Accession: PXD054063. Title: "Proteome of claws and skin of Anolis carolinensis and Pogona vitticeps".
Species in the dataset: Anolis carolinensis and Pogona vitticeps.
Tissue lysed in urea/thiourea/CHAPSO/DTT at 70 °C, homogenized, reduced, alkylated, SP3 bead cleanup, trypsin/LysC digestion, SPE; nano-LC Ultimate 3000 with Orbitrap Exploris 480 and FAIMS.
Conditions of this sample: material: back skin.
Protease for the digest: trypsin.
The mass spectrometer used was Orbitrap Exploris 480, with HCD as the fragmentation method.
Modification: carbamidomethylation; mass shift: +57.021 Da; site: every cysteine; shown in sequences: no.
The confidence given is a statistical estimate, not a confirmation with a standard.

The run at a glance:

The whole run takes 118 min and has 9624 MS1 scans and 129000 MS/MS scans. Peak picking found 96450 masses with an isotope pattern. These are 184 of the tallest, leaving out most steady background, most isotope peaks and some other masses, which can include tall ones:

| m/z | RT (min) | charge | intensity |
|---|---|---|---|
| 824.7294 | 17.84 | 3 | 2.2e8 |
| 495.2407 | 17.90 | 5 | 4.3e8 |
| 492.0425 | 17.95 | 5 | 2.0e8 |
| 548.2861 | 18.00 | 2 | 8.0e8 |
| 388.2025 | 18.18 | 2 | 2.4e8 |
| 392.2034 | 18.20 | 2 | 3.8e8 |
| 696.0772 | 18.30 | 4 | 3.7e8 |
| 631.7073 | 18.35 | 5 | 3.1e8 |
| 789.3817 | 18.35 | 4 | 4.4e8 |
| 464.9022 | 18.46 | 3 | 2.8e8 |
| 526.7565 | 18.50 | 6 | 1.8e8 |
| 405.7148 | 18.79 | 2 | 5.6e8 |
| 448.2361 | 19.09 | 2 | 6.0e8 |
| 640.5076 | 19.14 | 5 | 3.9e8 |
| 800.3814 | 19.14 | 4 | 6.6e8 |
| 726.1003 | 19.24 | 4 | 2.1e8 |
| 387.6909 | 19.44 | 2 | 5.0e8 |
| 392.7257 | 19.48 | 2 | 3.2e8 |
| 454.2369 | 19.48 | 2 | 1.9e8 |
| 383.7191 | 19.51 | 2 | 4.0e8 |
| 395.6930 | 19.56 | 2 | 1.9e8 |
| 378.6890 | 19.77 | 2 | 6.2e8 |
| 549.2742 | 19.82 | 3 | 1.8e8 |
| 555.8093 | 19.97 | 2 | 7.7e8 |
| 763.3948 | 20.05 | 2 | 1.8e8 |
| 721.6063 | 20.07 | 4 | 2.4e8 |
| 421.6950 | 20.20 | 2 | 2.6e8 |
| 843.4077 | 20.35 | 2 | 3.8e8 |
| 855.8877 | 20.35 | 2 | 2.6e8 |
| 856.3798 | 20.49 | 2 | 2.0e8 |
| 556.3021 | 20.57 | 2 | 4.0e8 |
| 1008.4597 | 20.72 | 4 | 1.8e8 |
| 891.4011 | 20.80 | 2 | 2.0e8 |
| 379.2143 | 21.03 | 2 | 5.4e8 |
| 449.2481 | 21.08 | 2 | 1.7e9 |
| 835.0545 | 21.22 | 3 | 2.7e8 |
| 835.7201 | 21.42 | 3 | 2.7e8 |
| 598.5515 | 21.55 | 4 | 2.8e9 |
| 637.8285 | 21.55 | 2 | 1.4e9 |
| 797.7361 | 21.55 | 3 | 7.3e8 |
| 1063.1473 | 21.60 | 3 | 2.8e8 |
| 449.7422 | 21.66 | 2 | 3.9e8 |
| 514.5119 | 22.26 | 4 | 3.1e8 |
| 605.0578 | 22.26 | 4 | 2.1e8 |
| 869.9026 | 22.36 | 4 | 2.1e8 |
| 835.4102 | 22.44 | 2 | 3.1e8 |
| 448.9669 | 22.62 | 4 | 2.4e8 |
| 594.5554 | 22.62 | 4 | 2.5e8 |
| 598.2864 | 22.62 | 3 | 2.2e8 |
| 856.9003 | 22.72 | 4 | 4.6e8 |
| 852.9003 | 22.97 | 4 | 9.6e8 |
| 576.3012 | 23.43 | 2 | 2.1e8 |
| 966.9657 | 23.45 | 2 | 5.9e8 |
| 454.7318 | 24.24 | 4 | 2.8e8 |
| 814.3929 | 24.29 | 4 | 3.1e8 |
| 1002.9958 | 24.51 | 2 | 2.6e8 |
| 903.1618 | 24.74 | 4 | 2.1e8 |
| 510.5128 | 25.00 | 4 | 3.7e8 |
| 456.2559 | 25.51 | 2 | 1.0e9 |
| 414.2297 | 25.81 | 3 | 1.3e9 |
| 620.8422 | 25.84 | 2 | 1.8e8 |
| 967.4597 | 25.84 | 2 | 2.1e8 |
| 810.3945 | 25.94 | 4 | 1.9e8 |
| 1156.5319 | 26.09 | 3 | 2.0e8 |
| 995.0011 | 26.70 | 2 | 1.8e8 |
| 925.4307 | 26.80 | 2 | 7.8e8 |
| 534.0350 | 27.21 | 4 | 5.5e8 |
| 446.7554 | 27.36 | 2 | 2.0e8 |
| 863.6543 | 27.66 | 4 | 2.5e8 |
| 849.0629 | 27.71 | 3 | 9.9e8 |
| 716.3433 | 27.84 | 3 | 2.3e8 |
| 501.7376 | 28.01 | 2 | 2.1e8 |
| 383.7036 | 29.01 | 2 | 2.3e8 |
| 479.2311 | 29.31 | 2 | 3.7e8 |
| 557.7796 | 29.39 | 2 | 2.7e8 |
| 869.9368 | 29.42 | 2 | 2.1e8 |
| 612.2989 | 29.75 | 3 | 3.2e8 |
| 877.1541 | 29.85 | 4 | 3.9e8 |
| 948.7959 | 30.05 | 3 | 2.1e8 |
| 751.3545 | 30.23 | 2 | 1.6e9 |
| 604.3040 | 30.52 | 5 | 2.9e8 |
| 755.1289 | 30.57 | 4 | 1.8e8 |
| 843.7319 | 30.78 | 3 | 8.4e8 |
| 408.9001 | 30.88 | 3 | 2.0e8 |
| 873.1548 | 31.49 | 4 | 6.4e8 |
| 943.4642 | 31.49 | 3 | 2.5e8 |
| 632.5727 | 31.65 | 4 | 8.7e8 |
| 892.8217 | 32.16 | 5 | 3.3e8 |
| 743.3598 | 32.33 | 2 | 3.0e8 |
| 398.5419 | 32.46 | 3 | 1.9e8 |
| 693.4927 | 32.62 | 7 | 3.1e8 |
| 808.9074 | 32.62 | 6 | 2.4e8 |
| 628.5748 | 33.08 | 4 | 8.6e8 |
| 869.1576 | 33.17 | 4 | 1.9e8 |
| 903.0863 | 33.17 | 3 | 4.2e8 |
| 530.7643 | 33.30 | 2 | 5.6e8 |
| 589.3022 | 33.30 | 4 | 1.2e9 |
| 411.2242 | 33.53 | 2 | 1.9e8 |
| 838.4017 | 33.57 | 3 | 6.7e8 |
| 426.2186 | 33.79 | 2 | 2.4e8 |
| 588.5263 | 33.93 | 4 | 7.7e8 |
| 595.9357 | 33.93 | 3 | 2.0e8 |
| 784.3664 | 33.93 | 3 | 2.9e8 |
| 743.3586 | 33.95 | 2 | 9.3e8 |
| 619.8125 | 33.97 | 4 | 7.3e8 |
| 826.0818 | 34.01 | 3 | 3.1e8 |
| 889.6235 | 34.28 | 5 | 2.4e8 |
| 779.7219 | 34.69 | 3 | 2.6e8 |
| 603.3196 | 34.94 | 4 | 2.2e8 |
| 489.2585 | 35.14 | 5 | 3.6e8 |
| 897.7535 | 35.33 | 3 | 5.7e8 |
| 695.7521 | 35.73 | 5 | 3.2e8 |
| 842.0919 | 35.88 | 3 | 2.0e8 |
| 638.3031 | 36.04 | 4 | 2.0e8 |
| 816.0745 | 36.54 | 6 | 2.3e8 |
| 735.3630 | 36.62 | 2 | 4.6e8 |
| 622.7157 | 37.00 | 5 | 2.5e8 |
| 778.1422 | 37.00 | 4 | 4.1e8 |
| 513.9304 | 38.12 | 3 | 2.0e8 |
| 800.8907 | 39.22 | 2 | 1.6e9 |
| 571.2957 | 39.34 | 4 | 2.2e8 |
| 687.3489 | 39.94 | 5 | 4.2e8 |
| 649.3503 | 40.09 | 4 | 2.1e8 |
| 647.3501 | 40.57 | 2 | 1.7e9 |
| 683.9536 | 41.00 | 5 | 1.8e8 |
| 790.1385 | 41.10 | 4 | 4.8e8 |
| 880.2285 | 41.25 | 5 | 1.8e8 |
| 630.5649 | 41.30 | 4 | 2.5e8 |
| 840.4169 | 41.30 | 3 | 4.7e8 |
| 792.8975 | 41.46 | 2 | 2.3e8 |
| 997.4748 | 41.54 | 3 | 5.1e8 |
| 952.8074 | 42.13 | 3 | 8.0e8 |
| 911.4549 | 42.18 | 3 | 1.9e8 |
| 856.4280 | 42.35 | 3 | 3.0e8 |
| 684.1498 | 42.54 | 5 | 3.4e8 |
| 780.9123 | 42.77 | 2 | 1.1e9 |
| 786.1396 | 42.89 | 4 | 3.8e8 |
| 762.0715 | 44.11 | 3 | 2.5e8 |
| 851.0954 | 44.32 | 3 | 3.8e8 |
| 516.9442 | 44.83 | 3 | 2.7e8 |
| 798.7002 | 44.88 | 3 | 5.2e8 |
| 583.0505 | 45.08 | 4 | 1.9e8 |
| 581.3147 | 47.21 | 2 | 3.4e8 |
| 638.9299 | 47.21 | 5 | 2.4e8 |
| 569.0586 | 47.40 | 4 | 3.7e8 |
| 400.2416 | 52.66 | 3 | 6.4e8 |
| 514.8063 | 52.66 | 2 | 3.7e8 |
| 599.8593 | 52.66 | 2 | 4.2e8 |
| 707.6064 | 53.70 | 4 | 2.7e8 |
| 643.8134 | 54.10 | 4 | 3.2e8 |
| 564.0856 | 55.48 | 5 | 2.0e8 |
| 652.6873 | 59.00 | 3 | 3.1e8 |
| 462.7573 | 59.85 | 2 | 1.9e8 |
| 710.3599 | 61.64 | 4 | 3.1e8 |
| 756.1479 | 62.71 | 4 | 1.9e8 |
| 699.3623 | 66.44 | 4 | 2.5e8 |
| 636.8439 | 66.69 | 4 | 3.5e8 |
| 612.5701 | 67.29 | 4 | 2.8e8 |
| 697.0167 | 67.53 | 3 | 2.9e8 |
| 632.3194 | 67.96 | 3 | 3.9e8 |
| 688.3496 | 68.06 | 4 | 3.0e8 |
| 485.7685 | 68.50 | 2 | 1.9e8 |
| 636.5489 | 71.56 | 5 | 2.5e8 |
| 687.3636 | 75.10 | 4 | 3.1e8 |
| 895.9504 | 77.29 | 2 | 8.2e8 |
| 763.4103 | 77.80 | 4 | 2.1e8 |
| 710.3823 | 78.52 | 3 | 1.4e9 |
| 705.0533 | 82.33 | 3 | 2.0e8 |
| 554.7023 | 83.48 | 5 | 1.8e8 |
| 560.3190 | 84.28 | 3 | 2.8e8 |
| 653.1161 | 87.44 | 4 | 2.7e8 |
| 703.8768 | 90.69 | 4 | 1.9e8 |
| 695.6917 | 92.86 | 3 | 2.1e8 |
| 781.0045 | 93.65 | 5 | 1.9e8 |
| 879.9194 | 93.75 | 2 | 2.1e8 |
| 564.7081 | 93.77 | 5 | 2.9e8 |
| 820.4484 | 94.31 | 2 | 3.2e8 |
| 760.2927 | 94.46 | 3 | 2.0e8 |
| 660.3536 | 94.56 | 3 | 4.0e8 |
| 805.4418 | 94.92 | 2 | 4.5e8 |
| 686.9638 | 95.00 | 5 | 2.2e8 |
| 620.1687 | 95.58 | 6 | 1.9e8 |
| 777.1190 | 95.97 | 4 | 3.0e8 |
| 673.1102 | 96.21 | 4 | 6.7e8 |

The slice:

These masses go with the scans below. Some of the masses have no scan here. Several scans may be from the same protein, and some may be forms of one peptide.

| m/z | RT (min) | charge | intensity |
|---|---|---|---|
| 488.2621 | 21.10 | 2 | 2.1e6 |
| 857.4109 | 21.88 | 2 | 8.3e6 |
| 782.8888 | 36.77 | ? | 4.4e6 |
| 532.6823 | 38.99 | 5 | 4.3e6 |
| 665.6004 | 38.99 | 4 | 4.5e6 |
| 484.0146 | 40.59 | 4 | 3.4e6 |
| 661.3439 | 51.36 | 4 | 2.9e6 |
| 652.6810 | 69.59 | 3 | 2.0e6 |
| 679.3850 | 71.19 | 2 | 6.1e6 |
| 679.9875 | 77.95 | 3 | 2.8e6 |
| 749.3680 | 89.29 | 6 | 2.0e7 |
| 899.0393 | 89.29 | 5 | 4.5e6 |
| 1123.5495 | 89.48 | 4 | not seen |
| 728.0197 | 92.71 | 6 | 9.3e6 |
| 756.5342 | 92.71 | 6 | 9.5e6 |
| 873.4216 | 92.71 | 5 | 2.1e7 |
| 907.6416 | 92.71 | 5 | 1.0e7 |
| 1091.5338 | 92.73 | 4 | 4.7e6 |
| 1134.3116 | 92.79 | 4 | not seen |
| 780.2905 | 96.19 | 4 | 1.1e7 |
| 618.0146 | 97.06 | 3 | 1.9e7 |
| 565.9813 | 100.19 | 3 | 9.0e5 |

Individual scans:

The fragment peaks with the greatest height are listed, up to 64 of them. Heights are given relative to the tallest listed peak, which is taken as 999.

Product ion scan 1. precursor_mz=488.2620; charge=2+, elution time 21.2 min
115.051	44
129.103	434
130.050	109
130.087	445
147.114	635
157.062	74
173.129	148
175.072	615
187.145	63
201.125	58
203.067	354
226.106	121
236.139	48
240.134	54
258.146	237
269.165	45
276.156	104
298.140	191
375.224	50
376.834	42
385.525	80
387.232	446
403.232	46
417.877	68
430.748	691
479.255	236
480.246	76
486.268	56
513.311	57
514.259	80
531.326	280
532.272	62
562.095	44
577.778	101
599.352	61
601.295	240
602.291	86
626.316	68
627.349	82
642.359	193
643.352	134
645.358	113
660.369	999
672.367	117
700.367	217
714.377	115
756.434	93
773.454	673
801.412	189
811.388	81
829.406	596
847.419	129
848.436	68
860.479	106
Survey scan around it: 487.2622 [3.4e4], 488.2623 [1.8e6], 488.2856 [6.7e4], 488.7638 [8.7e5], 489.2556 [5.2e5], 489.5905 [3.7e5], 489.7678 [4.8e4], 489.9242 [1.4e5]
Sequence: DSLERVEK
Certainty: very high, 99%
Other possibilities: nothing close
Source protein: Alpha-actinin-3 (ACTN3, A0A6J0V847)
Annotation:
129.103 → y1-H2O+
130.087 → y1-NH3+
147.114 → y1+
173.129 → internal SL-CO
175.072 → a2+
201.125 → internal SL
203.067 → b2+
258.146 → y2-H2O+
276.156 → y2+
298.140 → b3-H2O+
375.224 → y3+
387.232 → y6++
430.748 → y7++
479.255 → prec-H2O++
486.268 → internal SLER
513.311 → y4-H2O+
531.326 → y4+
601.295 → b5+
642.359 → y5-H2O+
660.369 → y5+
672.367 → a6+
700.367 → b6+
756.434 → y6-NH3+
773.454 → y6+
801.412 → a7+
829.406 → b7+
860.479 → y7+

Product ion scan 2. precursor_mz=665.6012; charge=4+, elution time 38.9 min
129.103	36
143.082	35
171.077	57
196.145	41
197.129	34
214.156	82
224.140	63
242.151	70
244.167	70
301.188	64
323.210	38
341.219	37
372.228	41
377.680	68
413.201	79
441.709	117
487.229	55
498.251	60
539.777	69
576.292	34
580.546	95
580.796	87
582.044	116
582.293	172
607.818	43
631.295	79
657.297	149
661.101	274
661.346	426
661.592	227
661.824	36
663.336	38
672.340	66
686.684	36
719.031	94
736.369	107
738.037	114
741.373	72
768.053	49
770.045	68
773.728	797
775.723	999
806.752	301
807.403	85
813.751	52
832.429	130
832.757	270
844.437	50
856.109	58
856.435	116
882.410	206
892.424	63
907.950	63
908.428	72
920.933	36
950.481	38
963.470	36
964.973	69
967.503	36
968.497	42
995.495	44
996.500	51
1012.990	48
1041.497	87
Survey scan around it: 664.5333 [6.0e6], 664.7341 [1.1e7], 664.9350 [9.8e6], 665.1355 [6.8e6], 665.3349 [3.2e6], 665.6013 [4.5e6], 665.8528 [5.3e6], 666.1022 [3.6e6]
Sequence: QLVPHRDQTLQEELARQQANER
Certainty: high, 90%
Other possibilities: nothing close
Source protein: Alpha-actinin-3 (ACTN3, A0A6J0V847)
Annotation:
214.156 → a2+
224.140 → b2-H2O+
242.151 → b2+
323.210 → b3-H2O+
341.219 → b3+
580.546 → y19++++
580.796 → y19++++ M+1
607.818 → y10++
661.101 → prec-H2O++++
661.346 → prec-NH3++++
661.592 → prec-NH3++++ M+1
663.336 → y11-H2O++
672.340 → y11++
736.369 → y12++
741.373 → y18+++
773.728 → y19+++
806.752 → y20+++
964.973 → y16++

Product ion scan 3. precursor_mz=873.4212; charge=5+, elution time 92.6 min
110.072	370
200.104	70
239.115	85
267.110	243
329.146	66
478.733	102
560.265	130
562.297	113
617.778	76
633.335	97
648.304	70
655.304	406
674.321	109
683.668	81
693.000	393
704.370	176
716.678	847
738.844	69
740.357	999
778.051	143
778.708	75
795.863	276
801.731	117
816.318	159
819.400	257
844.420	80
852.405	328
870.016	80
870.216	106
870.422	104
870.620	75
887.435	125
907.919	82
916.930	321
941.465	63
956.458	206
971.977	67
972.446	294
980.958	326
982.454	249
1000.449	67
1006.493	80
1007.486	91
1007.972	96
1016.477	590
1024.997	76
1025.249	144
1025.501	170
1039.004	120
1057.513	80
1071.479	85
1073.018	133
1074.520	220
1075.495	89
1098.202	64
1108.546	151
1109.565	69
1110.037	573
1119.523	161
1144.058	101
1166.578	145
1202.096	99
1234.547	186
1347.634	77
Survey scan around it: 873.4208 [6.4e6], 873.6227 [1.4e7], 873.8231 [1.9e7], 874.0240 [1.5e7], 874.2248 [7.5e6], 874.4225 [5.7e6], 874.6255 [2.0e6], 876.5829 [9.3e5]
Sequence: HEAFESDLAAHQDRVEQIAAIAQELNELDYHDAASVNSR
Certainty: very high, 99%
Other possibilities: nothing close
Source protein: Alpha-actinin-3 (ACTN3, A0A6J0V847)
Annotation:
110.072 → imm. H
200.104 → internal AQ
239.115 → a2+
267.110 → b2+
329.146 → internal AQE
478.733 → y9++
560.265 → y10++
562.297 → y5+
617.778 → y11++
633.335 → y6+
655.304 → b17+++
674.321 → y12++
693.000 → b18+++
704.370 → y7+
716.678 → b19+++
738.844 → y13++
740.357 → b20+++
778.051 → b21+++
795.863 → y14++
801.731 → b22+++
816.318 → b7+
819.400 → y8+
844.420 → b23+++
852.405 → y15++
870.016 → prec-NH3^5
870.216 → prec-NH3^5 M+1
870.422 → prec-NH3^5 M+2
870.620 → prec-NH3^5 M+3
887.435 → b24+++
907.919 → y16-H2O++
916.930 → y16++
956.458 → y9+
972.446 → y17-NH3++
980.958 → y17++
982.454 → b17++
1000.449 → b9+
1007.972 → y18-NH3++
1016.477 → y18++
1039.004 → b18++
1071.479 → b10+
1073.018 → y19++
1074.520 → b19++
1098.202 → y29+++
1108.546 → y20++
1110.037 → b20++
1119.523 → y10+
1144.058 → y21++
1166.578 → b21++
1202.096 → b22++
1234.547 → y11+
1347.634 → y12+

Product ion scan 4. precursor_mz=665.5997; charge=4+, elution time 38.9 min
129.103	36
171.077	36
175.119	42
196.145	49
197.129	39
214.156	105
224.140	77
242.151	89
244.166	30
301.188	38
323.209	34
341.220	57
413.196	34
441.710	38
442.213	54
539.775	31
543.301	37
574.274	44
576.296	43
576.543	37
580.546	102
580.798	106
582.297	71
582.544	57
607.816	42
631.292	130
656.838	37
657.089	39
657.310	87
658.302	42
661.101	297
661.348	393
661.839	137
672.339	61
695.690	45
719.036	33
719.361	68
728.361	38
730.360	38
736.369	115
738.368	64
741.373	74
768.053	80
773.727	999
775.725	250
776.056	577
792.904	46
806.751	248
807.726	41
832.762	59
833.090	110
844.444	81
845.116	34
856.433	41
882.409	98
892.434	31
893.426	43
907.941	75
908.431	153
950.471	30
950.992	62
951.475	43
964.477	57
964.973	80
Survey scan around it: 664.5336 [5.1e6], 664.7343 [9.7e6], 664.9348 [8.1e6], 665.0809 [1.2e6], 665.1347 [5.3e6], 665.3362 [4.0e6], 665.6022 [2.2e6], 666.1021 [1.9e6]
Same precursor as scan 2 and at about the same time. The peaks in common include that scan's y10++, y11++, y12++, y16++, y18+++, y19+++, y19++++ and y20+++.
Sequence: QLVPHRDQTLQEELARQQANER
Certainty: very high, 99%
Other possibilities: nothing close
Source protein: Alpha-actinin-3 (ACTN3, A0A6J0V847)
Annotation:
175.119 → y1+
197.129 → internal VP
214.156 → a2+
224.140 → b2-H2O+
242.151 → b2+
323.209 → b3-H2O+
341.220 → b3+
543.301 → y9++
580.546 → y19++++
580.798 → y19++++ M+1
607.816 → y10++
661.101 → prec-H2O++++
661.348 → prec-NH3++++
672.339 → y11++
695.690 → y17+++
736.369 → y12++
741.373 → y18+++
773.727 → y19+++
792.904 → y13++
806.751 → y20+++
844.444 → b14++
964.973 → y16++

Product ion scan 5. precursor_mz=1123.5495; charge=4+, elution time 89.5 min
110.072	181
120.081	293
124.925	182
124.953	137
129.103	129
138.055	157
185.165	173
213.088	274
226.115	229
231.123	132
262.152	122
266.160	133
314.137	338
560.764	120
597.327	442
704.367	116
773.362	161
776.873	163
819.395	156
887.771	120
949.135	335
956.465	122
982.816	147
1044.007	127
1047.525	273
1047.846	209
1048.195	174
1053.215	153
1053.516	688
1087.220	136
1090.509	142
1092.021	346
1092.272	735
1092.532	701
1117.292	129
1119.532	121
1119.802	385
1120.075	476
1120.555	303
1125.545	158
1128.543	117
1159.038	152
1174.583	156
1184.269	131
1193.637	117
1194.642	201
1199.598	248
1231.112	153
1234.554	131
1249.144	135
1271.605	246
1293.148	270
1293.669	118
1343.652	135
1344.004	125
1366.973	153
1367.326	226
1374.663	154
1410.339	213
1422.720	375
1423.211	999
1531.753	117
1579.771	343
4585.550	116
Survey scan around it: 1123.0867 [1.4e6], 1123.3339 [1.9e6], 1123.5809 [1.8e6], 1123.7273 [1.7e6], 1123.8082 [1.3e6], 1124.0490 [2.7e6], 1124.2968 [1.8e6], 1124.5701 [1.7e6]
Relative to scan 3, this peptide measures about 128.10 Da heavier. Shared peaks include that scan's y7+, y8+, y9+, y10+ and y11+. Moved by the same mass: that scan's b9+ to 1128.543 (b10+ here), b10+ to 1199.598 (b11+ here).
Sequence: KHEAFESDLAAHQDRVEQIAAIAQELNELDYHDAASVNSR
Certainty: low, 60%
Other possibilities: nothing close
Source protein: Alpha-actinin-3 (ACTN3, A0A6J0V847), if the peptide is right
Annotation:
110.072 → imm. H
120.081 → imm. F
262.152 → y2+
266.160 → b2+
704.367 → y7+
819.395 → y8+
956.465 → y9+
1119.532 → y10+
1128.543 → b10+
1199.598 → b11+
1234.554 → y11+

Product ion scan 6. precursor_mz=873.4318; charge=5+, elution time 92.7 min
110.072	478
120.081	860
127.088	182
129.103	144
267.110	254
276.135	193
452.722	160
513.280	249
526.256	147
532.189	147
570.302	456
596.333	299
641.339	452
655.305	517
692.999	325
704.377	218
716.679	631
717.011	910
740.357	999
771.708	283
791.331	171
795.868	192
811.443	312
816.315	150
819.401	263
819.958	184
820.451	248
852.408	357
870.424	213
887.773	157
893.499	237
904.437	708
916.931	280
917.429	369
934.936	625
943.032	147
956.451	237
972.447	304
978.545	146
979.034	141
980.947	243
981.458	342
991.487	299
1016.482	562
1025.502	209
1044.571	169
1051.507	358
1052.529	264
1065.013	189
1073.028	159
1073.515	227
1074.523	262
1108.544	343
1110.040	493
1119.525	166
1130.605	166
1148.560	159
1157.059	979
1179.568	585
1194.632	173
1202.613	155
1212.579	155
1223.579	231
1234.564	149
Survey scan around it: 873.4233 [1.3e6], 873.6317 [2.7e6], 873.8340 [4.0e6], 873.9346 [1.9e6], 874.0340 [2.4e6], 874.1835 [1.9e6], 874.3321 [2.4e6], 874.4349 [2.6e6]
Same precursor as scan 3 and at about the same time. Recurring here: that scan's y11+, y14++, y15++, y16++, y17++, y18++, y19++ and y20++.
Sequence: HEAFESDLAAHQDRVEQIAAIAQELNELDYHDAASVNSR
Certainty: high, 90%
Other possibilities: nothing close
Source protein: Alpha-actinin-3 (ACTN3, A0A6J0V847)
Annotation:
110.072 → imm. H
120.081 → imm. F
267.110 → b2+
513.280 → internal RVEQ
655.305 → b17+++
692.999 → b18+++
704.377 → y7+
716.679 → b19+++
717.011 → b19+++ M+1
740.357 → b20+++
795.868 → y14++
816.315 → b7+
819.401 → y8+
852.408 → y15++
916.931 → y16++
917.429 → y16++ M+1
956.451 → y9+
972.447 → y17-NH3++
980.947 → y17++
1016.482 → y18++
1052.529 → y28+++
1073.028 → y19++
1074.523 → b19++
1108.544 → y20++
1110.040 → b20++
1119.525 → y10+
1234.564 → y11+

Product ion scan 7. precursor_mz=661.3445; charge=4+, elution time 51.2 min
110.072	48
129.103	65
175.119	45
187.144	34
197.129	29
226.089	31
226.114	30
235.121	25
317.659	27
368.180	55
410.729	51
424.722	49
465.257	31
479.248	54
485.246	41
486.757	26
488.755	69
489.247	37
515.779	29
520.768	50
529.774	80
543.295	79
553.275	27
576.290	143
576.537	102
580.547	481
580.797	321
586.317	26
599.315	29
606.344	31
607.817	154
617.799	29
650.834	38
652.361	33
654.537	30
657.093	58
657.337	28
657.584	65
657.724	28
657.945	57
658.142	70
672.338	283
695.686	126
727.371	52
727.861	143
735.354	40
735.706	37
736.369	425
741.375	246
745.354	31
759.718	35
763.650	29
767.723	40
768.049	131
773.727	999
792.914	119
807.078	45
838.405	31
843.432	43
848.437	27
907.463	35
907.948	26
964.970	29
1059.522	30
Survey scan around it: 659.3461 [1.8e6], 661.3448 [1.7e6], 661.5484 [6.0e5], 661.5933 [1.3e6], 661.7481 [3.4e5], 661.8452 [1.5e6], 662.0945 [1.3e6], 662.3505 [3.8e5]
Relative to scan 4, this peptide measures about 17.02 Da lighter. The peaks in common include scan 4's y11++, y12++, y13++, y16++, y17+++, y18+++, y19+++ and y19++++.
Sequence: [Gln->pyro-Glu]-QLVPHRDQTLQEELARQQANER
Certainty: very high, 99%
Other possibilities: nothing close
Source protein: Alpha-actinin-3 (ACTN3, A0A6J0V847)
Annotation:
110.072 → imm. H
175.119 → y1+
197.129 → a2+
235.121 → internal PH
479.248 → b8++
486.757 → y8++
489.247 → y4+
520.768 → b9-H2O++
529.774 → b9++
543.295 → y9++
580.547 → y19++++
580.797 → y19++++ M+1
586.317 → b10++
607.817 → y10++
657.093 → prec-NH3++++
672.338 → y11++
695.686 → y17+++
727.371 → y12-H2O++
727.861 → y12-NH3++
735.354 → internal PHRDQT
736.369 → y12++
741.375 → y18+++
745.354 → y6+
773.727 → y19+++
792.914 → y13++
843.432 → y14++
907.463 → y15++
964.970 → y16++

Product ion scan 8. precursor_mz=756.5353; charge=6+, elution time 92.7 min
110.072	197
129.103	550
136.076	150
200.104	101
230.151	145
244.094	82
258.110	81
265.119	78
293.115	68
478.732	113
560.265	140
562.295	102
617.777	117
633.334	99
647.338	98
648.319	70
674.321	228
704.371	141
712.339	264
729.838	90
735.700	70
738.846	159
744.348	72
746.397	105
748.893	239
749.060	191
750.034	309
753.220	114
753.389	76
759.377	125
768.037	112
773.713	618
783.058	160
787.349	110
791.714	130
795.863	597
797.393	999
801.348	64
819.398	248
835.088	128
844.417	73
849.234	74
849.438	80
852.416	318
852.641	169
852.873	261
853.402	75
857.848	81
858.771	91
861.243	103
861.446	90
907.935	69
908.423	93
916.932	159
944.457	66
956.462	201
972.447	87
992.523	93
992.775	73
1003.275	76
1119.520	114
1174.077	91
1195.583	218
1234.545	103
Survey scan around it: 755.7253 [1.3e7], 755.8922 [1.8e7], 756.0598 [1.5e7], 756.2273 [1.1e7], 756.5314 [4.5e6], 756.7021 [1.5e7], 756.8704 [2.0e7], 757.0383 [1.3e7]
Sequence: no reliable match

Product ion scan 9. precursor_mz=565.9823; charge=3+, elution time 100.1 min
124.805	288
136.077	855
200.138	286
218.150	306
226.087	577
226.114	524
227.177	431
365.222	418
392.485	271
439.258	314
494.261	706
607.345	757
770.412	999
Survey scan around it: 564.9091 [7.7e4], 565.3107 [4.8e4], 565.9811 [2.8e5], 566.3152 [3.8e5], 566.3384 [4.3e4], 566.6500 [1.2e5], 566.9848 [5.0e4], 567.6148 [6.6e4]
Sequence: LLETIDQLYLEFAK
Certainty: high, 90%
Other possibilities: nothing close
Source protein: Alpha-actinin-3 (ACTN3, A0A6J0V847)
Annotation:
136.077 → imm. Y
200.138 → y2-H2O+
218.150 → y2+
227.177 → b2+
365.222 → y3+
439.258 → b4-H2O+
494.261 → y4+
607.345 → y5+
770.412 → y6+

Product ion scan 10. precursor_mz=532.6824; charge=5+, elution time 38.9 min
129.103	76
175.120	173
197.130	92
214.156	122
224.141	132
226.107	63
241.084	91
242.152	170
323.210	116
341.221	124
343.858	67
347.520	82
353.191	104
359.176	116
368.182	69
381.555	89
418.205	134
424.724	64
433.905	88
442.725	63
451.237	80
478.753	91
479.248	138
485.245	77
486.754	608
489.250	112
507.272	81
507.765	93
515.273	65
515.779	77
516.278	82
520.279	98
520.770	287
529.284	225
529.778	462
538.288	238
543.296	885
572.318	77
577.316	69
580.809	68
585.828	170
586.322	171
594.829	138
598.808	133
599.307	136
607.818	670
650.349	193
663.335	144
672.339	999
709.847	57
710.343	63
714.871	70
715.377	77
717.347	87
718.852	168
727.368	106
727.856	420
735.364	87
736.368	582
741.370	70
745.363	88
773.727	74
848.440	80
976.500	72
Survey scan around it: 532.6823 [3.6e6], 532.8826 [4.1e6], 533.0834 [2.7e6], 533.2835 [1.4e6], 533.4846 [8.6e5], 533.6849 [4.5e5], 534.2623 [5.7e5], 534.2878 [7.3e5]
Same neutral mass as scan 2, in a different charge state and at about the same time. Recurring here: that scan's b2+, b3+, y10++, y11++, y12++, y18+++ and y19+++.
Sequence: QLVPHRDQTLQEELARQQANER
Certainty: very high, 99%
Other possibilities: nothing close
Source protein: Alpha-actinin-3 (ACTN3, A0A6J0V847)
Annotation:
175.120 → y1+
197.130 → internal VP
214.156 → a2+
224.141 → b2-H2O+
242.152 → b2+
323.210 → b3-H2O+
341.221 → b3+
418.205 → y3+
442.725 → y7-NH3++
451.237 → y7++
478.753 → b8-H2O++
479.248 → b8-NH3++
486.754 → y8++
489.250 → y4+
529.778 → b9-NH3++
538.288 → b9++
543.296 → y9++
585.828 → b10-H2O++
586.322 → b10-NH3++
594.829 → b10++
598.808 → y10-H2O++
599.307 → y10-NH3++
607.818 → y10++
650.349 → b11-NH3++
663.335 → y11-H2O++
672.339 → y11++
714.871 → b12-NH3++
715.377 → b12-NH3++ M+1
727.368 → y12-H2O++
727.856 → y12-NH3++
736.368 → y12++
741.370 → y18+++
745.363 → y6+
773.727 → y19+++

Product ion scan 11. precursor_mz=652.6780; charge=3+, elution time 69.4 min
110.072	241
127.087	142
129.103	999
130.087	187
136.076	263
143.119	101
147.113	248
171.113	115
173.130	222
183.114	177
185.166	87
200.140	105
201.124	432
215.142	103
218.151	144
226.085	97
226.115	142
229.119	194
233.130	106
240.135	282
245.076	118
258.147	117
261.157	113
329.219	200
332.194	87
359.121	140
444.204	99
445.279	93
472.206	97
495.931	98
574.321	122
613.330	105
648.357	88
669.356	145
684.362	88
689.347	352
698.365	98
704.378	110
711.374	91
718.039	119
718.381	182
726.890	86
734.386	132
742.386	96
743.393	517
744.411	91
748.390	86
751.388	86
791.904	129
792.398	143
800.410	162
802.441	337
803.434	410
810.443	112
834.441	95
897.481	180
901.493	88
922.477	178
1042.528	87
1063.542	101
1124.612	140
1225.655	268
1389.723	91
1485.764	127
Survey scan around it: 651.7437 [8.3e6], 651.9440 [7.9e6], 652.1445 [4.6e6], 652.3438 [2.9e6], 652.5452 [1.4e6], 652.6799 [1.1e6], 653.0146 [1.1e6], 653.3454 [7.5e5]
Sequence: LSGVNPYTNLSHLDIANK
Certainty: very high, 99%
Other possibilities: nothing close
Source protein: Alpha-actinin-3 (ACTN3, A0A6J0V847)
Annotation:
110.072 → imm. H
129.103 → y1-H2O+
130.087 → y1-NH3+
136.076 → imm. Y
147.113 → y1+
173.130 → a2+
183.114 → b2-H2O+
201.124 → b2+
229.119 → internal LD
240.135 → b3-H2O+
258.147 → b3+
261.157 → y2+
332.194 → y3+
445.279 → y4+
613.330 → y11++
734.386 → y13-H2O++
743.393 → y13++
791.904 → y14-NH3++
792.398 → y14-NH3++ M+1
800.410 → y14++
810.443 → y7+
897.481 → y8+
1042.528 → b10-NH3+
1124.612 → y10+
1225.655 → y11+
1485.764 → y13+

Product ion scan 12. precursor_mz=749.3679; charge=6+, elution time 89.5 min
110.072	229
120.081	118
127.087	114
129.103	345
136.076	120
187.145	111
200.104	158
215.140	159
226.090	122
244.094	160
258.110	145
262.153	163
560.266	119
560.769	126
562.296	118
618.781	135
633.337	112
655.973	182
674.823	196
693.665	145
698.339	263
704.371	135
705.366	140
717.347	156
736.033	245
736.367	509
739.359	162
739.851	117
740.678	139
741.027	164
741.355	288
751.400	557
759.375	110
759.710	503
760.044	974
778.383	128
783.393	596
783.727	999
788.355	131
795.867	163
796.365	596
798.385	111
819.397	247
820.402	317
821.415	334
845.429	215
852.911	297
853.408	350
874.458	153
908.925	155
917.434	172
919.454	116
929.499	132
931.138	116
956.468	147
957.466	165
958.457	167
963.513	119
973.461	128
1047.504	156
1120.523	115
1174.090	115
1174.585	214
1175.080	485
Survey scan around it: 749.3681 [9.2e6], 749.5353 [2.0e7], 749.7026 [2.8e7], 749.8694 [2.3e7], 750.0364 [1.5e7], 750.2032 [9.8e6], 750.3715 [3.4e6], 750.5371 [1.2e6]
Against scan 6, this peptide measures about 128.04 Da heavier. Recurring here: scan 6's y7+, y8+, y9+ and y14++. Moved by the same mass, divided by the ion's charge: scan 6's b19+++ to 759.375 (b20+++ here).
Sequence: KHEAFESDLAAHQDRVEQIAAIAQELNELDYHDAASVNSR
Certainty: high, 90%
Other possibilities: nothing close
Source protein: Alpha-actinin-3 (ACTN3, A0A6J0V847)
Annotation:
110.072 → imm. H
120.081 → imm. F
136.076 → imm. Y
262.153 → y2+
560.266 → y10++
560.769 → y10++ M+1
562.296 → y5+
633.337 → y6+
704.371 → y7+
739.359 → y20+++
759.375 → b20+++
795.867 → y14++
819.397 → y8+
919.454 → y25+++
956.468 → y9+
957.466 → y9+ M+1
973.461 → b17-H2O++
1174.090 → b21++
1174.585 → b21++ M+1
1175.080 → b21++ M+2

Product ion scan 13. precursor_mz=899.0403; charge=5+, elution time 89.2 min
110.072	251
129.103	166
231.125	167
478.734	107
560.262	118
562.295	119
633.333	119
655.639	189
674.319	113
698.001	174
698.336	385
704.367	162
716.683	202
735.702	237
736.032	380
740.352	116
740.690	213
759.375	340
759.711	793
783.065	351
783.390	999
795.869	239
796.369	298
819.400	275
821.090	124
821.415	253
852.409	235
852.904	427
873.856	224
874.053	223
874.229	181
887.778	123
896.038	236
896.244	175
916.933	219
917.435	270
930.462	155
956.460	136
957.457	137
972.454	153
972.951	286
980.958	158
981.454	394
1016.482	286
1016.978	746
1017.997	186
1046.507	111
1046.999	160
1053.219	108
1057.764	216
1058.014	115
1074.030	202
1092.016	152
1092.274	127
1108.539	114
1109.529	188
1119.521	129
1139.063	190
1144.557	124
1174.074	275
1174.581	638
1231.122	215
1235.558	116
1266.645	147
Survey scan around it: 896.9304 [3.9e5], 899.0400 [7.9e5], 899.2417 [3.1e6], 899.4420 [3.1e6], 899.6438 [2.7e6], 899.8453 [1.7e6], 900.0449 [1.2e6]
Same neutral mass as scan 12, at another charge and at about the same time. The peaks in common include scan 12's b21++, y5+, y6+, y7+, y8+, y9+, y10++ and y14++.
Sequence: KHEAFESDLAAHQDRVEQIAAIAQELNELDYHDAASVNSR
Certainty: high, 90%
Other possibilities: nothing close
Source protein: Alpha-actinin-3 (ACTN3, A0A6J0V847)
Annotation:
110.072 → imm. H
478.734 → y9++
560.262 → y10++
562.295 → y5+
633.333 → y6+
674.319 → y12++
698.001 → b18+++
698.336 → b18+++ M+1
704.367 → y7+
735.702 → b19+++
736.032 → b19+++ M+1
759.375 → b20+++
759.711 → b20+++ M+1
783.065 → b21+++
795.869 → y14++
796.369 → y14++ M+1
819.400 → y8+
852.409 → y15++
852.904 → y15++ M+1
916.933 → y16++
917.435 → y16++ M+1
956.460 → y9+
957.457 → y9+ M+1
972.454 → y17-NH3++
972.951 → y17-NH3++ M+1
980.958 → y17++
1016.482 → y18++
1046.507 → b18++
1108.539 → y20++
1119.521 → y10+
1174.074 → b21++
1174.581 → b21++ M+1

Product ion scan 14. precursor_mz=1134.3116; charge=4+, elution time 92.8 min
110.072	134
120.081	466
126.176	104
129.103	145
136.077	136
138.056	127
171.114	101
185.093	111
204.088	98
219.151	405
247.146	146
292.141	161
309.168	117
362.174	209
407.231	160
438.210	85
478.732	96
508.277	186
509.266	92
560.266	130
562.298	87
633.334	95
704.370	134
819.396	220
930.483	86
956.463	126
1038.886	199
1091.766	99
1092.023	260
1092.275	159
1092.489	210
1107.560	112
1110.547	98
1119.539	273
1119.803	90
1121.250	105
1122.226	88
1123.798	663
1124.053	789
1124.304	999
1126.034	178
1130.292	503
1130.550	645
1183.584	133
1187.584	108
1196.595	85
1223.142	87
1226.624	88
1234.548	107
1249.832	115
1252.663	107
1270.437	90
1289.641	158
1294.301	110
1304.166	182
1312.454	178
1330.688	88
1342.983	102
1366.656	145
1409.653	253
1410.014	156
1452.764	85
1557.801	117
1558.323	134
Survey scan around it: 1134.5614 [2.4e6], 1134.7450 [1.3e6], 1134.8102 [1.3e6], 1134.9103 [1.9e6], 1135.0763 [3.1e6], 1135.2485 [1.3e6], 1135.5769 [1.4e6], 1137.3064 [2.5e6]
Sequence: K[Carbamyl]HEAFESDLAAHQDRVEQIAAIAQELNELDYHDAASVNSR
Certainty: very low, 35%
Other possibilities: nothing close
Source protein: Alpha-actinin-3 (ACTN3, A0A6J0V847), if the peptide is right
Annotation:
110.072 → imm. H
120.081 → imm. F
136.077 → imm. Y
292.141 → b2-NH3+
309.168 → b2+
438.210 → b3+
478.732 → y9++
560.266 → y10++
562.298 → y5+
633.334 → y6+
704.370 → y7+
819.396 → y8+
956.463 → y9+
1119.539 → y10+
1234.548 → y11+

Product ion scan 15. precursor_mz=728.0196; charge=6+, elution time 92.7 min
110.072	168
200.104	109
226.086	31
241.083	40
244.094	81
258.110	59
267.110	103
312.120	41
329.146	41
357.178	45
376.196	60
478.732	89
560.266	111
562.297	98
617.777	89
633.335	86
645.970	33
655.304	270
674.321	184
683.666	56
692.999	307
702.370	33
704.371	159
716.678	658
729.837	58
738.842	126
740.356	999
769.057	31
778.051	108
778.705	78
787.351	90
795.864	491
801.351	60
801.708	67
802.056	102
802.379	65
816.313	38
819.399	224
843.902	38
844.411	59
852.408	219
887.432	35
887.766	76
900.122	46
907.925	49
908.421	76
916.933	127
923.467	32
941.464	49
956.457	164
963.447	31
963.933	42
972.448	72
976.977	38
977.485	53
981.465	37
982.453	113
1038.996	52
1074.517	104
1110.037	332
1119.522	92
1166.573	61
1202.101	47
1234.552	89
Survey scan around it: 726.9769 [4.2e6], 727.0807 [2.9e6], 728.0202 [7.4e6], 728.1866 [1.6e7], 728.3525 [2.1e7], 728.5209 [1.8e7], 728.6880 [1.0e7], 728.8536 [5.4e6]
The same neutral mass as scan 3, in a different charge state and at about the same time. The peaks in common include that scan's y10++, y11+, y11++, y12++, y13++, y14++, y15++ and y16++.
Sequence: HEAFESDLAAHQDRVEQIAAIAQELNELDYHDAASVNSR
Certainty: very high, 99%
Other possibilities: nothing close
Source protein: Alpha-actinin-3 (ACTN3, A0A6J0V847)
Annotation:
110.072 → imm. H
200.104 → internal AQ
244.094 → internal QD
258.110 → internal EQ
267.110 → b2+
329.146 → internal AQE
357.178 → internal VEQ
376.196 → y3+
478.732 → y9++
560.266 → y10++
562.297 → y5+
617.777 → y11++
633.335 → y6+
655.304 → b17+++
674.321 → y12++
683.666 → y37^6
692.999 → b18+++
704.371 → y7+
716.678 → b19+++
729.837 → y13-H2O++
738.842 → y13++
740.356 → b20+++
778.051 → b21+++
787.351 → y14-NH3++
795.864 → y14++
802.379 → y8-NH3+
816.313 → b7+
819.399 → y8+
844.411 → b23+++
852.408 → y15++
887.432 → b24+++
887.766 → b24+++ M+1
907.925 → y16-H2O++
908.421 → y16-NH3++
916.933 → y16++
956.457 → y9+
972.448 → y17-NH3++
982.453 → b17++
1038.996 → b18++
1074.517 → b19++
1110.037 → b20++
1119.522 → y10+
1166.573 → b21++
1202.101 → b22++
1234.552 → y11+

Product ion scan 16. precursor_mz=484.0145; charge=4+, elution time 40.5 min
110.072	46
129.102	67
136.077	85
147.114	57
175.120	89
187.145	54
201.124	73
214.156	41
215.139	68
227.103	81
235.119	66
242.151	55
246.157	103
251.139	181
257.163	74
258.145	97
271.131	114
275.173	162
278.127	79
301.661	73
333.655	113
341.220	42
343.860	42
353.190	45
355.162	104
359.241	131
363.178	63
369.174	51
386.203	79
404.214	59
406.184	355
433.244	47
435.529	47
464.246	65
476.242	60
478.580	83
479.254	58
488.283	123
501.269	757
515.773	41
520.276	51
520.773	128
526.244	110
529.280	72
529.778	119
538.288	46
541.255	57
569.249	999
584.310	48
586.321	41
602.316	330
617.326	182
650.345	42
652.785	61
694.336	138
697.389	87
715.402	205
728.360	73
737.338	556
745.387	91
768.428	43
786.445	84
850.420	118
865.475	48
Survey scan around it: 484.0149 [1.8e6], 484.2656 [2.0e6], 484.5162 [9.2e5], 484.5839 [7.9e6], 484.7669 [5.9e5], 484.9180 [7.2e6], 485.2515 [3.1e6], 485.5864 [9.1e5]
Against scan 4, the neutral mass is about 726.34 Da lighter. The peaks in common include scan 4's b2+, b3+ and y1+.
Sequence: QLVPHRDQTLQEELAR
Certainty: very high, 99%
Other possibilities: nothing close
Source protein: Alpha-actinin-3 (ACTN3, A0A6J0V847)
Annotation:
110.072 → imm. H
175.120 → y1+
214.156 → a2+
242.151 → b2+
246.157 → y2+
341.220 → b3+
359.241 → y3+
479.254 → b8-NH3++
488.283 → y4+
529.280 → b9-H2O++
529.778 → b9-NH3++
538.288 → b9++
586.321 → b10-NH3++
617.326 → y5+
650.345 → b11-NH3++
728.360 → y6-NH3+
745.387 → y6+

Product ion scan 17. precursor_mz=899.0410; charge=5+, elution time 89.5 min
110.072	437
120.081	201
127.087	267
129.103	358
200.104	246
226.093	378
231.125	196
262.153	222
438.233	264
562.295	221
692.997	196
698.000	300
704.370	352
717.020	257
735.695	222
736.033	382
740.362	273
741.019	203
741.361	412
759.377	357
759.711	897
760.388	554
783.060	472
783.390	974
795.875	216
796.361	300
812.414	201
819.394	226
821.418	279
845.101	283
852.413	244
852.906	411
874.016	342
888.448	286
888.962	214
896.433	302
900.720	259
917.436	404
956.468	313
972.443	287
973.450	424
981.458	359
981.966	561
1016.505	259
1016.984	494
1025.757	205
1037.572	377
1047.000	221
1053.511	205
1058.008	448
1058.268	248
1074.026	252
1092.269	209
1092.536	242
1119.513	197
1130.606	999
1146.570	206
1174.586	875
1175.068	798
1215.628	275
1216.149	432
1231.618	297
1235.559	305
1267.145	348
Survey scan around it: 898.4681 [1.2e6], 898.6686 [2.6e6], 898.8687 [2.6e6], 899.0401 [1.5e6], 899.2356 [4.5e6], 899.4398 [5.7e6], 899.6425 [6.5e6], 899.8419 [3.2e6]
The same precursor as scan 13 and at about the same time. Shared peaks include that scan's b21+++, y5+, y7+, y8+, y9+, y10+, y14++ and y15++.
Sequence: KHEAFESDLAAHQDRVEQIAAIAQELNELDYHDAASVNSR
Certainty: high, 90%
Other possibilities: nothing close
Source protein: Alpha-actinin-3 (ACTN3, A0A6J0V847)
Annotation:
110.072 → imm. H
120.081 → imm. F
262.153 → y2+
562.295 → y5+
698.000 → b18+++
704.370 → y7+
735.695 → b19+++
736.033 → b19+++ M+1
759.377 → b20+++
759.711 → b20+++ M+1
783.060 → b21+++
783.390 → b21+++ M+1
795.875 → y14++
819.394 → y8+
852.413 → y15++
956.468 → y9+
972.443 → y17-NH3++
973.450 → b17-H2O++
1119.513 → y10+

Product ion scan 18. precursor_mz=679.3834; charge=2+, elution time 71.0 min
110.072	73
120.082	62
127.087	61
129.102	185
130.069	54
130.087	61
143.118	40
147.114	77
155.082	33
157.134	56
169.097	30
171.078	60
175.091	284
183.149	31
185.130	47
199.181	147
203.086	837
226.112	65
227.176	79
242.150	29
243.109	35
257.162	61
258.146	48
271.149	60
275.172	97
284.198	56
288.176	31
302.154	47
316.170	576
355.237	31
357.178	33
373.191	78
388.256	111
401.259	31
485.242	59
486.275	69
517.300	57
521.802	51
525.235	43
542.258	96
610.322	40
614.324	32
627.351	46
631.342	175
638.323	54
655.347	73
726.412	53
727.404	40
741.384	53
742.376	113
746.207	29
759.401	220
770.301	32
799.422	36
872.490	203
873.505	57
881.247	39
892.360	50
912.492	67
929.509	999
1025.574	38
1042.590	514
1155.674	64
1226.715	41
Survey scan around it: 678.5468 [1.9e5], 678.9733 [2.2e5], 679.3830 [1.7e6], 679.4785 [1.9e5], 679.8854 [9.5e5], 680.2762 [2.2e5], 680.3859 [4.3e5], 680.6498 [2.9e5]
Sequence: MAILGIQNEIQK
Certainty: very high, 99%
Other possibilities: nothing close
Source protein: Alpha-actinin-3 (ACTN3, A0A6J0V847)
Annotation:
129.102 → y1-H2O+
130.087 → y1-NH3+
147.114 → y1+
157.134 → internal AI-CO
175.091 → a2+
185.130 → internal AI
199.181 → internal IL-CO
203.086 → b2+
227.176 → internal IL
242.150 → internal IQ
243.109 → internal QN
257.162 → y2-H2O+
258.146 → y2-NH3+
275.172 → y2+
284.198 → internal ILG
288.176 → a3+
316.170 → b3+
355.237 → internal AILG
357.178 → internal NEI
388.256 → y3+
486.275 → b5+
517.300 → y4+
521.802 → y9++
614.324 → y5-NH3+
631.342 → y5+
741.384 → y6-H2O+
742.376 → y6-NH3+
759.401 → y6+
872.490 → y7+
912.492 → y8-NH3+
929.509 → y8+
1025.574 → y9-NH3+
1042.590 → y9+
1155.674 → y10+
1226.715 → y11+

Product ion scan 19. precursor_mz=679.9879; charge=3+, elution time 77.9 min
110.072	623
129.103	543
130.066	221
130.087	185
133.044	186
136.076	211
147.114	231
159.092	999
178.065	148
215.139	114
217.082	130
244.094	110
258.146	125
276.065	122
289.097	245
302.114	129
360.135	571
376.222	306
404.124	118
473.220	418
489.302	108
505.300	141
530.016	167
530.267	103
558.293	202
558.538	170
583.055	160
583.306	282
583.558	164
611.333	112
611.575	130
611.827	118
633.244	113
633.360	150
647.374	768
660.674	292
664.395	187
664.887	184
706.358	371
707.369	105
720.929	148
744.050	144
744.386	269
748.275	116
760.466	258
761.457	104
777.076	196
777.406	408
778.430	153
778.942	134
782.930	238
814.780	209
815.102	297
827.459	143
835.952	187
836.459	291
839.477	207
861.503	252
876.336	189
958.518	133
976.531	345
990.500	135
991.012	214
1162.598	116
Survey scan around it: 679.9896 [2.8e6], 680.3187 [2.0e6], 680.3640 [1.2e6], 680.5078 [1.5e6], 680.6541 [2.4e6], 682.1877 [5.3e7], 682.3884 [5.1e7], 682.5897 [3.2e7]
Sequence: CQAICDQWDTLGTLTQK
Certainty: very high, 99%
Other possibilities: nothing close
Source protein: Alpha-actinin-3 (ACTN3, A0A6J0V847)
Annotation:
129.103 → y1-H2O+
130.087 → y1-NH3+
133.044 → a1+
147.114 → y1+
159.092 → imm. W
258.146 → y2-NH3+
289.097 → b2+
360.135 → b3+
376.222 → y3+
404.124 → internal CDQ
473.220 → b4+
489.302 → y4+
633.244 → b5+
647.374 → y6+
748.275 → b6+
760.466 → y7+
861.503 → y8+
876.336 → b7+
958.518 → y9-H2O+
976.531 → y9+
1162.598 → y10+

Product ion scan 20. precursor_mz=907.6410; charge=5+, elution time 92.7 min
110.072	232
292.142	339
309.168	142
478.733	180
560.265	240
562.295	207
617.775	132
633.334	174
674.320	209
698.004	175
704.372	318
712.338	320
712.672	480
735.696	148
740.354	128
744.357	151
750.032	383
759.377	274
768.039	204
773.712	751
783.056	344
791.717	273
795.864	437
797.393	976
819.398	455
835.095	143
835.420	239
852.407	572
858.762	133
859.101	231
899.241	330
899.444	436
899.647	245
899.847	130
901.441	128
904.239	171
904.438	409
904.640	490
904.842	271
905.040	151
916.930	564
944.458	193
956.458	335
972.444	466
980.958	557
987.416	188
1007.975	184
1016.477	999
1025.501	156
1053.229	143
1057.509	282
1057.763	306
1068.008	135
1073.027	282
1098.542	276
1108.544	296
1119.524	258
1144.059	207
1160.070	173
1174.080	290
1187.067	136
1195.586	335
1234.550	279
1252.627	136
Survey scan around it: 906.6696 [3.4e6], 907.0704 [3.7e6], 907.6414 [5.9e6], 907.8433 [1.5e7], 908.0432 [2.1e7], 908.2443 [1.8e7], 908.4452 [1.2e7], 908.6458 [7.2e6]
Sequence: [Carbamyl]-KHEAFESDLAAHQDRVEQIAAIAQELNELDYHDAASVNSR
Certainty: very low, 20%
Other possibilities: K[Carbamyl]HEAFESDLAAHQDRVEQIAAIAQELNELDYHDAASVNSR [very low, 15%]
The doubt is over which residue is modified.
Source protein: Alpha-actinin-3 (ACTN3, A0A6J0V847), if the peptide is right
Annotation under the best match:
110.072 → imm. H
292.142 → b2-NH3+
309.168 → b2+
478.733 → y9++
560.265 → y10++
562.295 → y5+
617.775 → y11++
633.334 → y6+
674.320 → y12++
704.372 → y7+
712.338 → b18+++
712.672 → b18+++ M+1
750.032 → b19+++
773.712 → b20+++
795.864 → y14++
797.393 → b21+++
819.398 → y8+
835.095 → b22+++
852.407 → y15++
858.762 → b23+++
859.101 → b23+++ M+1
904.239 → prec-NH3^5
904.438 → prec-NH3^5 M+1
904.640 → prec-NH3^5 M+2
904.842 → prec-NH3^5 M+3
916.930 → y16++
944.458 → b25+++
956.458 → y9+
972.444 → y17-NH3++
980.958 → y17++
987.416 → b8+
1016.477 → y18++
1068.008 → b18++
1073.027 → y19++
1108.544 → y20++
1119.524 → y10+
1144.059 → y21++
1160.070 → b20++
1187.067 → b21-NH3++
1195.586 → b21++
1234.550 → y11+

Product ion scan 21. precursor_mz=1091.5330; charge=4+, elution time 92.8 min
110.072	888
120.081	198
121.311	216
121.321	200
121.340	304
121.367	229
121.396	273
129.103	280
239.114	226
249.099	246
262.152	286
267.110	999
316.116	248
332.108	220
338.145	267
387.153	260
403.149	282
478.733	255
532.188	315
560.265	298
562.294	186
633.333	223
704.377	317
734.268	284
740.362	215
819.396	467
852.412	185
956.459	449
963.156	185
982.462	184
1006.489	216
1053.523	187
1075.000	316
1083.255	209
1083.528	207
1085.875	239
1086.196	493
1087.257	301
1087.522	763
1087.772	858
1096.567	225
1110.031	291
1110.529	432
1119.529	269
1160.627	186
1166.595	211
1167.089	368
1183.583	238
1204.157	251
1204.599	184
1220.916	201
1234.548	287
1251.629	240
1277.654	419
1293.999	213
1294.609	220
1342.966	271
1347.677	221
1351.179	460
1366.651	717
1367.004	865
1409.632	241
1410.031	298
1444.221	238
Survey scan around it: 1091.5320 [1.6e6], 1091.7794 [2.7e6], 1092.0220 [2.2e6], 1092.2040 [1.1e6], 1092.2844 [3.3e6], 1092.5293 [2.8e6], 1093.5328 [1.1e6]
Same neutral mass as scan 6, at another charge and at about the same time. The peaks in common include scan 6's b20++, b20+++, y7+, y8+, y9+, y10+, y11+ and y15++.
Sequence: HEAFESDLAAHQDRVEQIAAIAQELNELDYHDAASVNSR
Certainty: high, 90%
Other possibilities: nothing close
Source protein: Alpha-actinin-3 (ACTN3, A0A6J0V847)
Annotation:
110.072 → imm. H
120.081 → imm. F
239.114 → a2+
249.099 → b2-H2O+
262.152 → y2+
267.110 → b2+
332.108 → internal ESD
338.145 → b3+
478.733 → y9++
560.265 → y10++
562.294 → y5+
633.333 → y6+
704.377 → y7+
740.362 → b20+++
819.396 → y8+
852.412 → y15++
956.459 → y9+
963.156 → b26+++
982.462 → b17++
1087.257 → prec-NH3++++
1110.031 → b20++
1110.529 → b20++ M+1
1119.529 → y10+
1234.548 → y11+
1444.221 → b26++

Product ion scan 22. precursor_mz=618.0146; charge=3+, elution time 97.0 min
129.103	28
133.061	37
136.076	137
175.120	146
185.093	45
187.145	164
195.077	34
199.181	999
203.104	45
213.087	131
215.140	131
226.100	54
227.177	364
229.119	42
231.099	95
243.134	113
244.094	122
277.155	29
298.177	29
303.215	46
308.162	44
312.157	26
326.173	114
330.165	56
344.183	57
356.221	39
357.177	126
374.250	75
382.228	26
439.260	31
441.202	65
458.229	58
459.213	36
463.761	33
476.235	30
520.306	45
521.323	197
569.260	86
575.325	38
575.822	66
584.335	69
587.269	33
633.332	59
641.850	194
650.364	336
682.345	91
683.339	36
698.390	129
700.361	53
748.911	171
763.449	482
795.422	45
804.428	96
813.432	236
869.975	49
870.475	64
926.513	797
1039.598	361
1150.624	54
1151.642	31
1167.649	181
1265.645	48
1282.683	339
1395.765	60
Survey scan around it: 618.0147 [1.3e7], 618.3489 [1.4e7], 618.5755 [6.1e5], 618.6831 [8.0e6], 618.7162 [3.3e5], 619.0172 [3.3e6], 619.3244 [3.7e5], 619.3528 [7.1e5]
Against scan 9, the neutral mass is about 156.10 Da heavier. Recurring here: scan 9's b2+. Moved by the same mass: scan 9's y2+ to 374.250 (y3+ here), y3+ to 521.323 (y4+ here), y4+ to 650.364 (y5+ here), y5+ to 763.449 (y6+ here).
Sequence: LLETIDQLYLEFAKR
Certainty: very high, 99%
Other possibilities: nothing close
Source protein: Alpha-actinin-3 (ACTN3, A0A6J0V847)
Annotation:
136.076 → imm. Y
175.120 → y1+
187.145 → internal TI-CO
199.181 → a2+
203.104 → internal ET-CO
213.087 → internal ET-H2O
215.140 → internal TI
227.177 → b2+
229.119 → internal ID
231.099 → internal ET
243.134 → internal LE
244.094 → internal DQ
277.155 → internal LY
303.215 → y2+
312.157 → internal TID-H2O
326.173 → internal LET-H2O
330.165 → internal TID
344.183 → internal LET
356.221 → b3+
357.177 → internal IDQ
374.250 → y3+
382.228 → y6++
439.260 → b4-H2O+
458.229 → internal TIDQ
459.213 → internal ETID
463.761 → y7++
520.306 → y8++
521.323 → y4+
575.325 → y9-H2O++
575.822 → y9-NH3++
584.335 → y9++
633.332 → y5-NH3+
641.850 → y10++
650.364 → y5+
698.390 → y11++
748.911 → y12++
763.449 → y6+
795.422 → b7-H2O+
804.428 → y13-H2O++
813.432 → b7+
869.975 → y14++
870.475 → y14++ M+1
926.513 → b8+
1039.598 → y8+
1150.624 → y9-NH3+
1167.649 → y9+
1265.645 → y10-NH3+
1282.683 → y10+
1395.765 → y11+

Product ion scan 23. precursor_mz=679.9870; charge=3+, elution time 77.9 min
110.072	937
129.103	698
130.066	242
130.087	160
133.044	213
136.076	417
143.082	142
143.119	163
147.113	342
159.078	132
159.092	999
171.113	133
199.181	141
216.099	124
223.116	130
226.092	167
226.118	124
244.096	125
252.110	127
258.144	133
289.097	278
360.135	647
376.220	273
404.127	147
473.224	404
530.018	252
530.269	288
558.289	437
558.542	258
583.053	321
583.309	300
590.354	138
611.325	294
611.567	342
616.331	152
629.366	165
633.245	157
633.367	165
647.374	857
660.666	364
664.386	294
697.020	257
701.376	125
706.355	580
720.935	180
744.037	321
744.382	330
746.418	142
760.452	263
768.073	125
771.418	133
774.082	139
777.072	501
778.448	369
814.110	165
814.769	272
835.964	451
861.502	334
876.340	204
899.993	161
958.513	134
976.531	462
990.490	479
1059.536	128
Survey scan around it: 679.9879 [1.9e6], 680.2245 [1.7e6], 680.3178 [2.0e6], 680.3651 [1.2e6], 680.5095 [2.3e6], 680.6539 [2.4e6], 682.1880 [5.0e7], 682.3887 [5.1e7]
The same precursor as scan 19 and at about the same time. The peaks in common include that scan's b5+, b7+, y1+, y3+, y6+, y7+, y8+ and y9+.
Sequence: CQAICDQWDTLGTLTQK
Certainty: very high, 99%
Other possibilities: nothing close
Source protein: Alpha-actinin-3 (ACTN3, A0A6J0V847)
Annotation:
129.103 → y1-H2O+
130.087 → y1-NH3+
133.044 → a1+
147.113 → y1+
159.092 → imm. W
258.144 → y2-NH3+
289.097 → b2+
360.135 → b3+
376.220 → y3+
404.127 → internal CDQ
473.224 → b4+
590.354 → y5+
629.366 → y6-H2O+
633.245 → b5+
647.374 → y6+
760.452 → y7+
861.502 → y8+
876.340 → b7+
958.513 → y9-H2O+
976.531 → y9+

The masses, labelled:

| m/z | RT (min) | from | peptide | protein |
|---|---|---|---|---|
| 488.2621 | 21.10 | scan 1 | DSLERVEK | ACTN3 |
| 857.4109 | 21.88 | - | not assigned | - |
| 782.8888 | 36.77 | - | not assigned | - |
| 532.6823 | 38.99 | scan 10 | QLVPHRDQTLQEELARQQANER | ACTN3 |
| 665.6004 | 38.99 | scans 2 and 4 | QLVPHRDQTLQEELARQQANER | ACTN3 |
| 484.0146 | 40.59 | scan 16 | QLVPHRDQTLQEELAR | ACTN3 |
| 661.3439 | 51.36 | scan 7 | [Gln->pyro-Glu]-QLVPHRDQTLQEELARQQANER | ACTN3 |
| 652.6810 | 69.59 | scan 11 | LSGVNPYTNLSHLDIANK | ACTN3 |
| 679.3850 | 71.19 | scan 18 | MAILGIQNEIQK | ACTN3 |
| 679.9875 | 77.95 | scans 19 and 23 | CQAICDQWDTLGTLTQK | ACTN3 |
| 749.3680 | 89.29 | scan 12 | KHEAFESDLAAHQDRVEQIAAIAQELNELDYHDAASVNSR | ACTN3 |
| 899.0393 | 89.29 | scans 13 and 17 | KHEAFESDLAAHQDRVEQIAAIAQELNELDYHDAASVNSR | ACTN3 |
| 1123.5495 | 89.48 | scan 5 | KHEAFESDLAAHQDRVEQIAAIAQELNELDYHDAASVNSR (uncertain) | ACTN3, if the peptide is right |
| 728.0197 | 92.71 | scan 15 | HEAFESDLAAHQDRVEQIAAIAQELNELDYHDAASVNSR | ACTN3 |
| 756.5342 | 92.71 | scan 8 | not assigned | - |
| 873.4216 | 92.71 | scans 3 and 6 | HEAFESDLAAHQDRVEQIAAIAQELNELDYHDAASVNSR | ACTN3 |
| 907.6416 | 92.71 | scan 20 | [Carbamyl]-KHEAFESDLAAHQDRVEQIAAIAQELNELDYHDAASVNSR (only a guess) | ACTN3, if the peptide is right |
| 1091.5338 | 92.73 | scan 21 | HEAFESDLAAHQDRVEQIAAIAQELNELDYHDAASVNSR | ACTN3 |
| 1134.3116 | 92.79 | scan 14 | K[Carbamyl]HEAFESDLAAHQDRVEQIAAIAQELNELDYHDAASVNSR (only a guess) | ACTN3, if the peptide is right |
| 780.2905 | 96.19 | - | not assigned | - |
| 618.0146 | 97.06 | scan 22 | LLETIDQLYLEFAKR | ACTN3 |
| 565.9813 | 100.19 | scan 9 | LLETIDQLYLEFAK | ACTN3 |

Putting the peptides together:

- Scans 1, 2, 3, 4, 6, 7, 9, 10, 11, 12, 13, 15, 16, 17, 18, 19, 21, 22 and 23: 10 peptides of Alpha-actinin-3 (ACTN3, A0A6J0V847). These scans cover residues 445-501, 504-526, 575-586, 595-612 and 618-639 of its 896 residues. Scans 5, 14 and 20 may belong here too.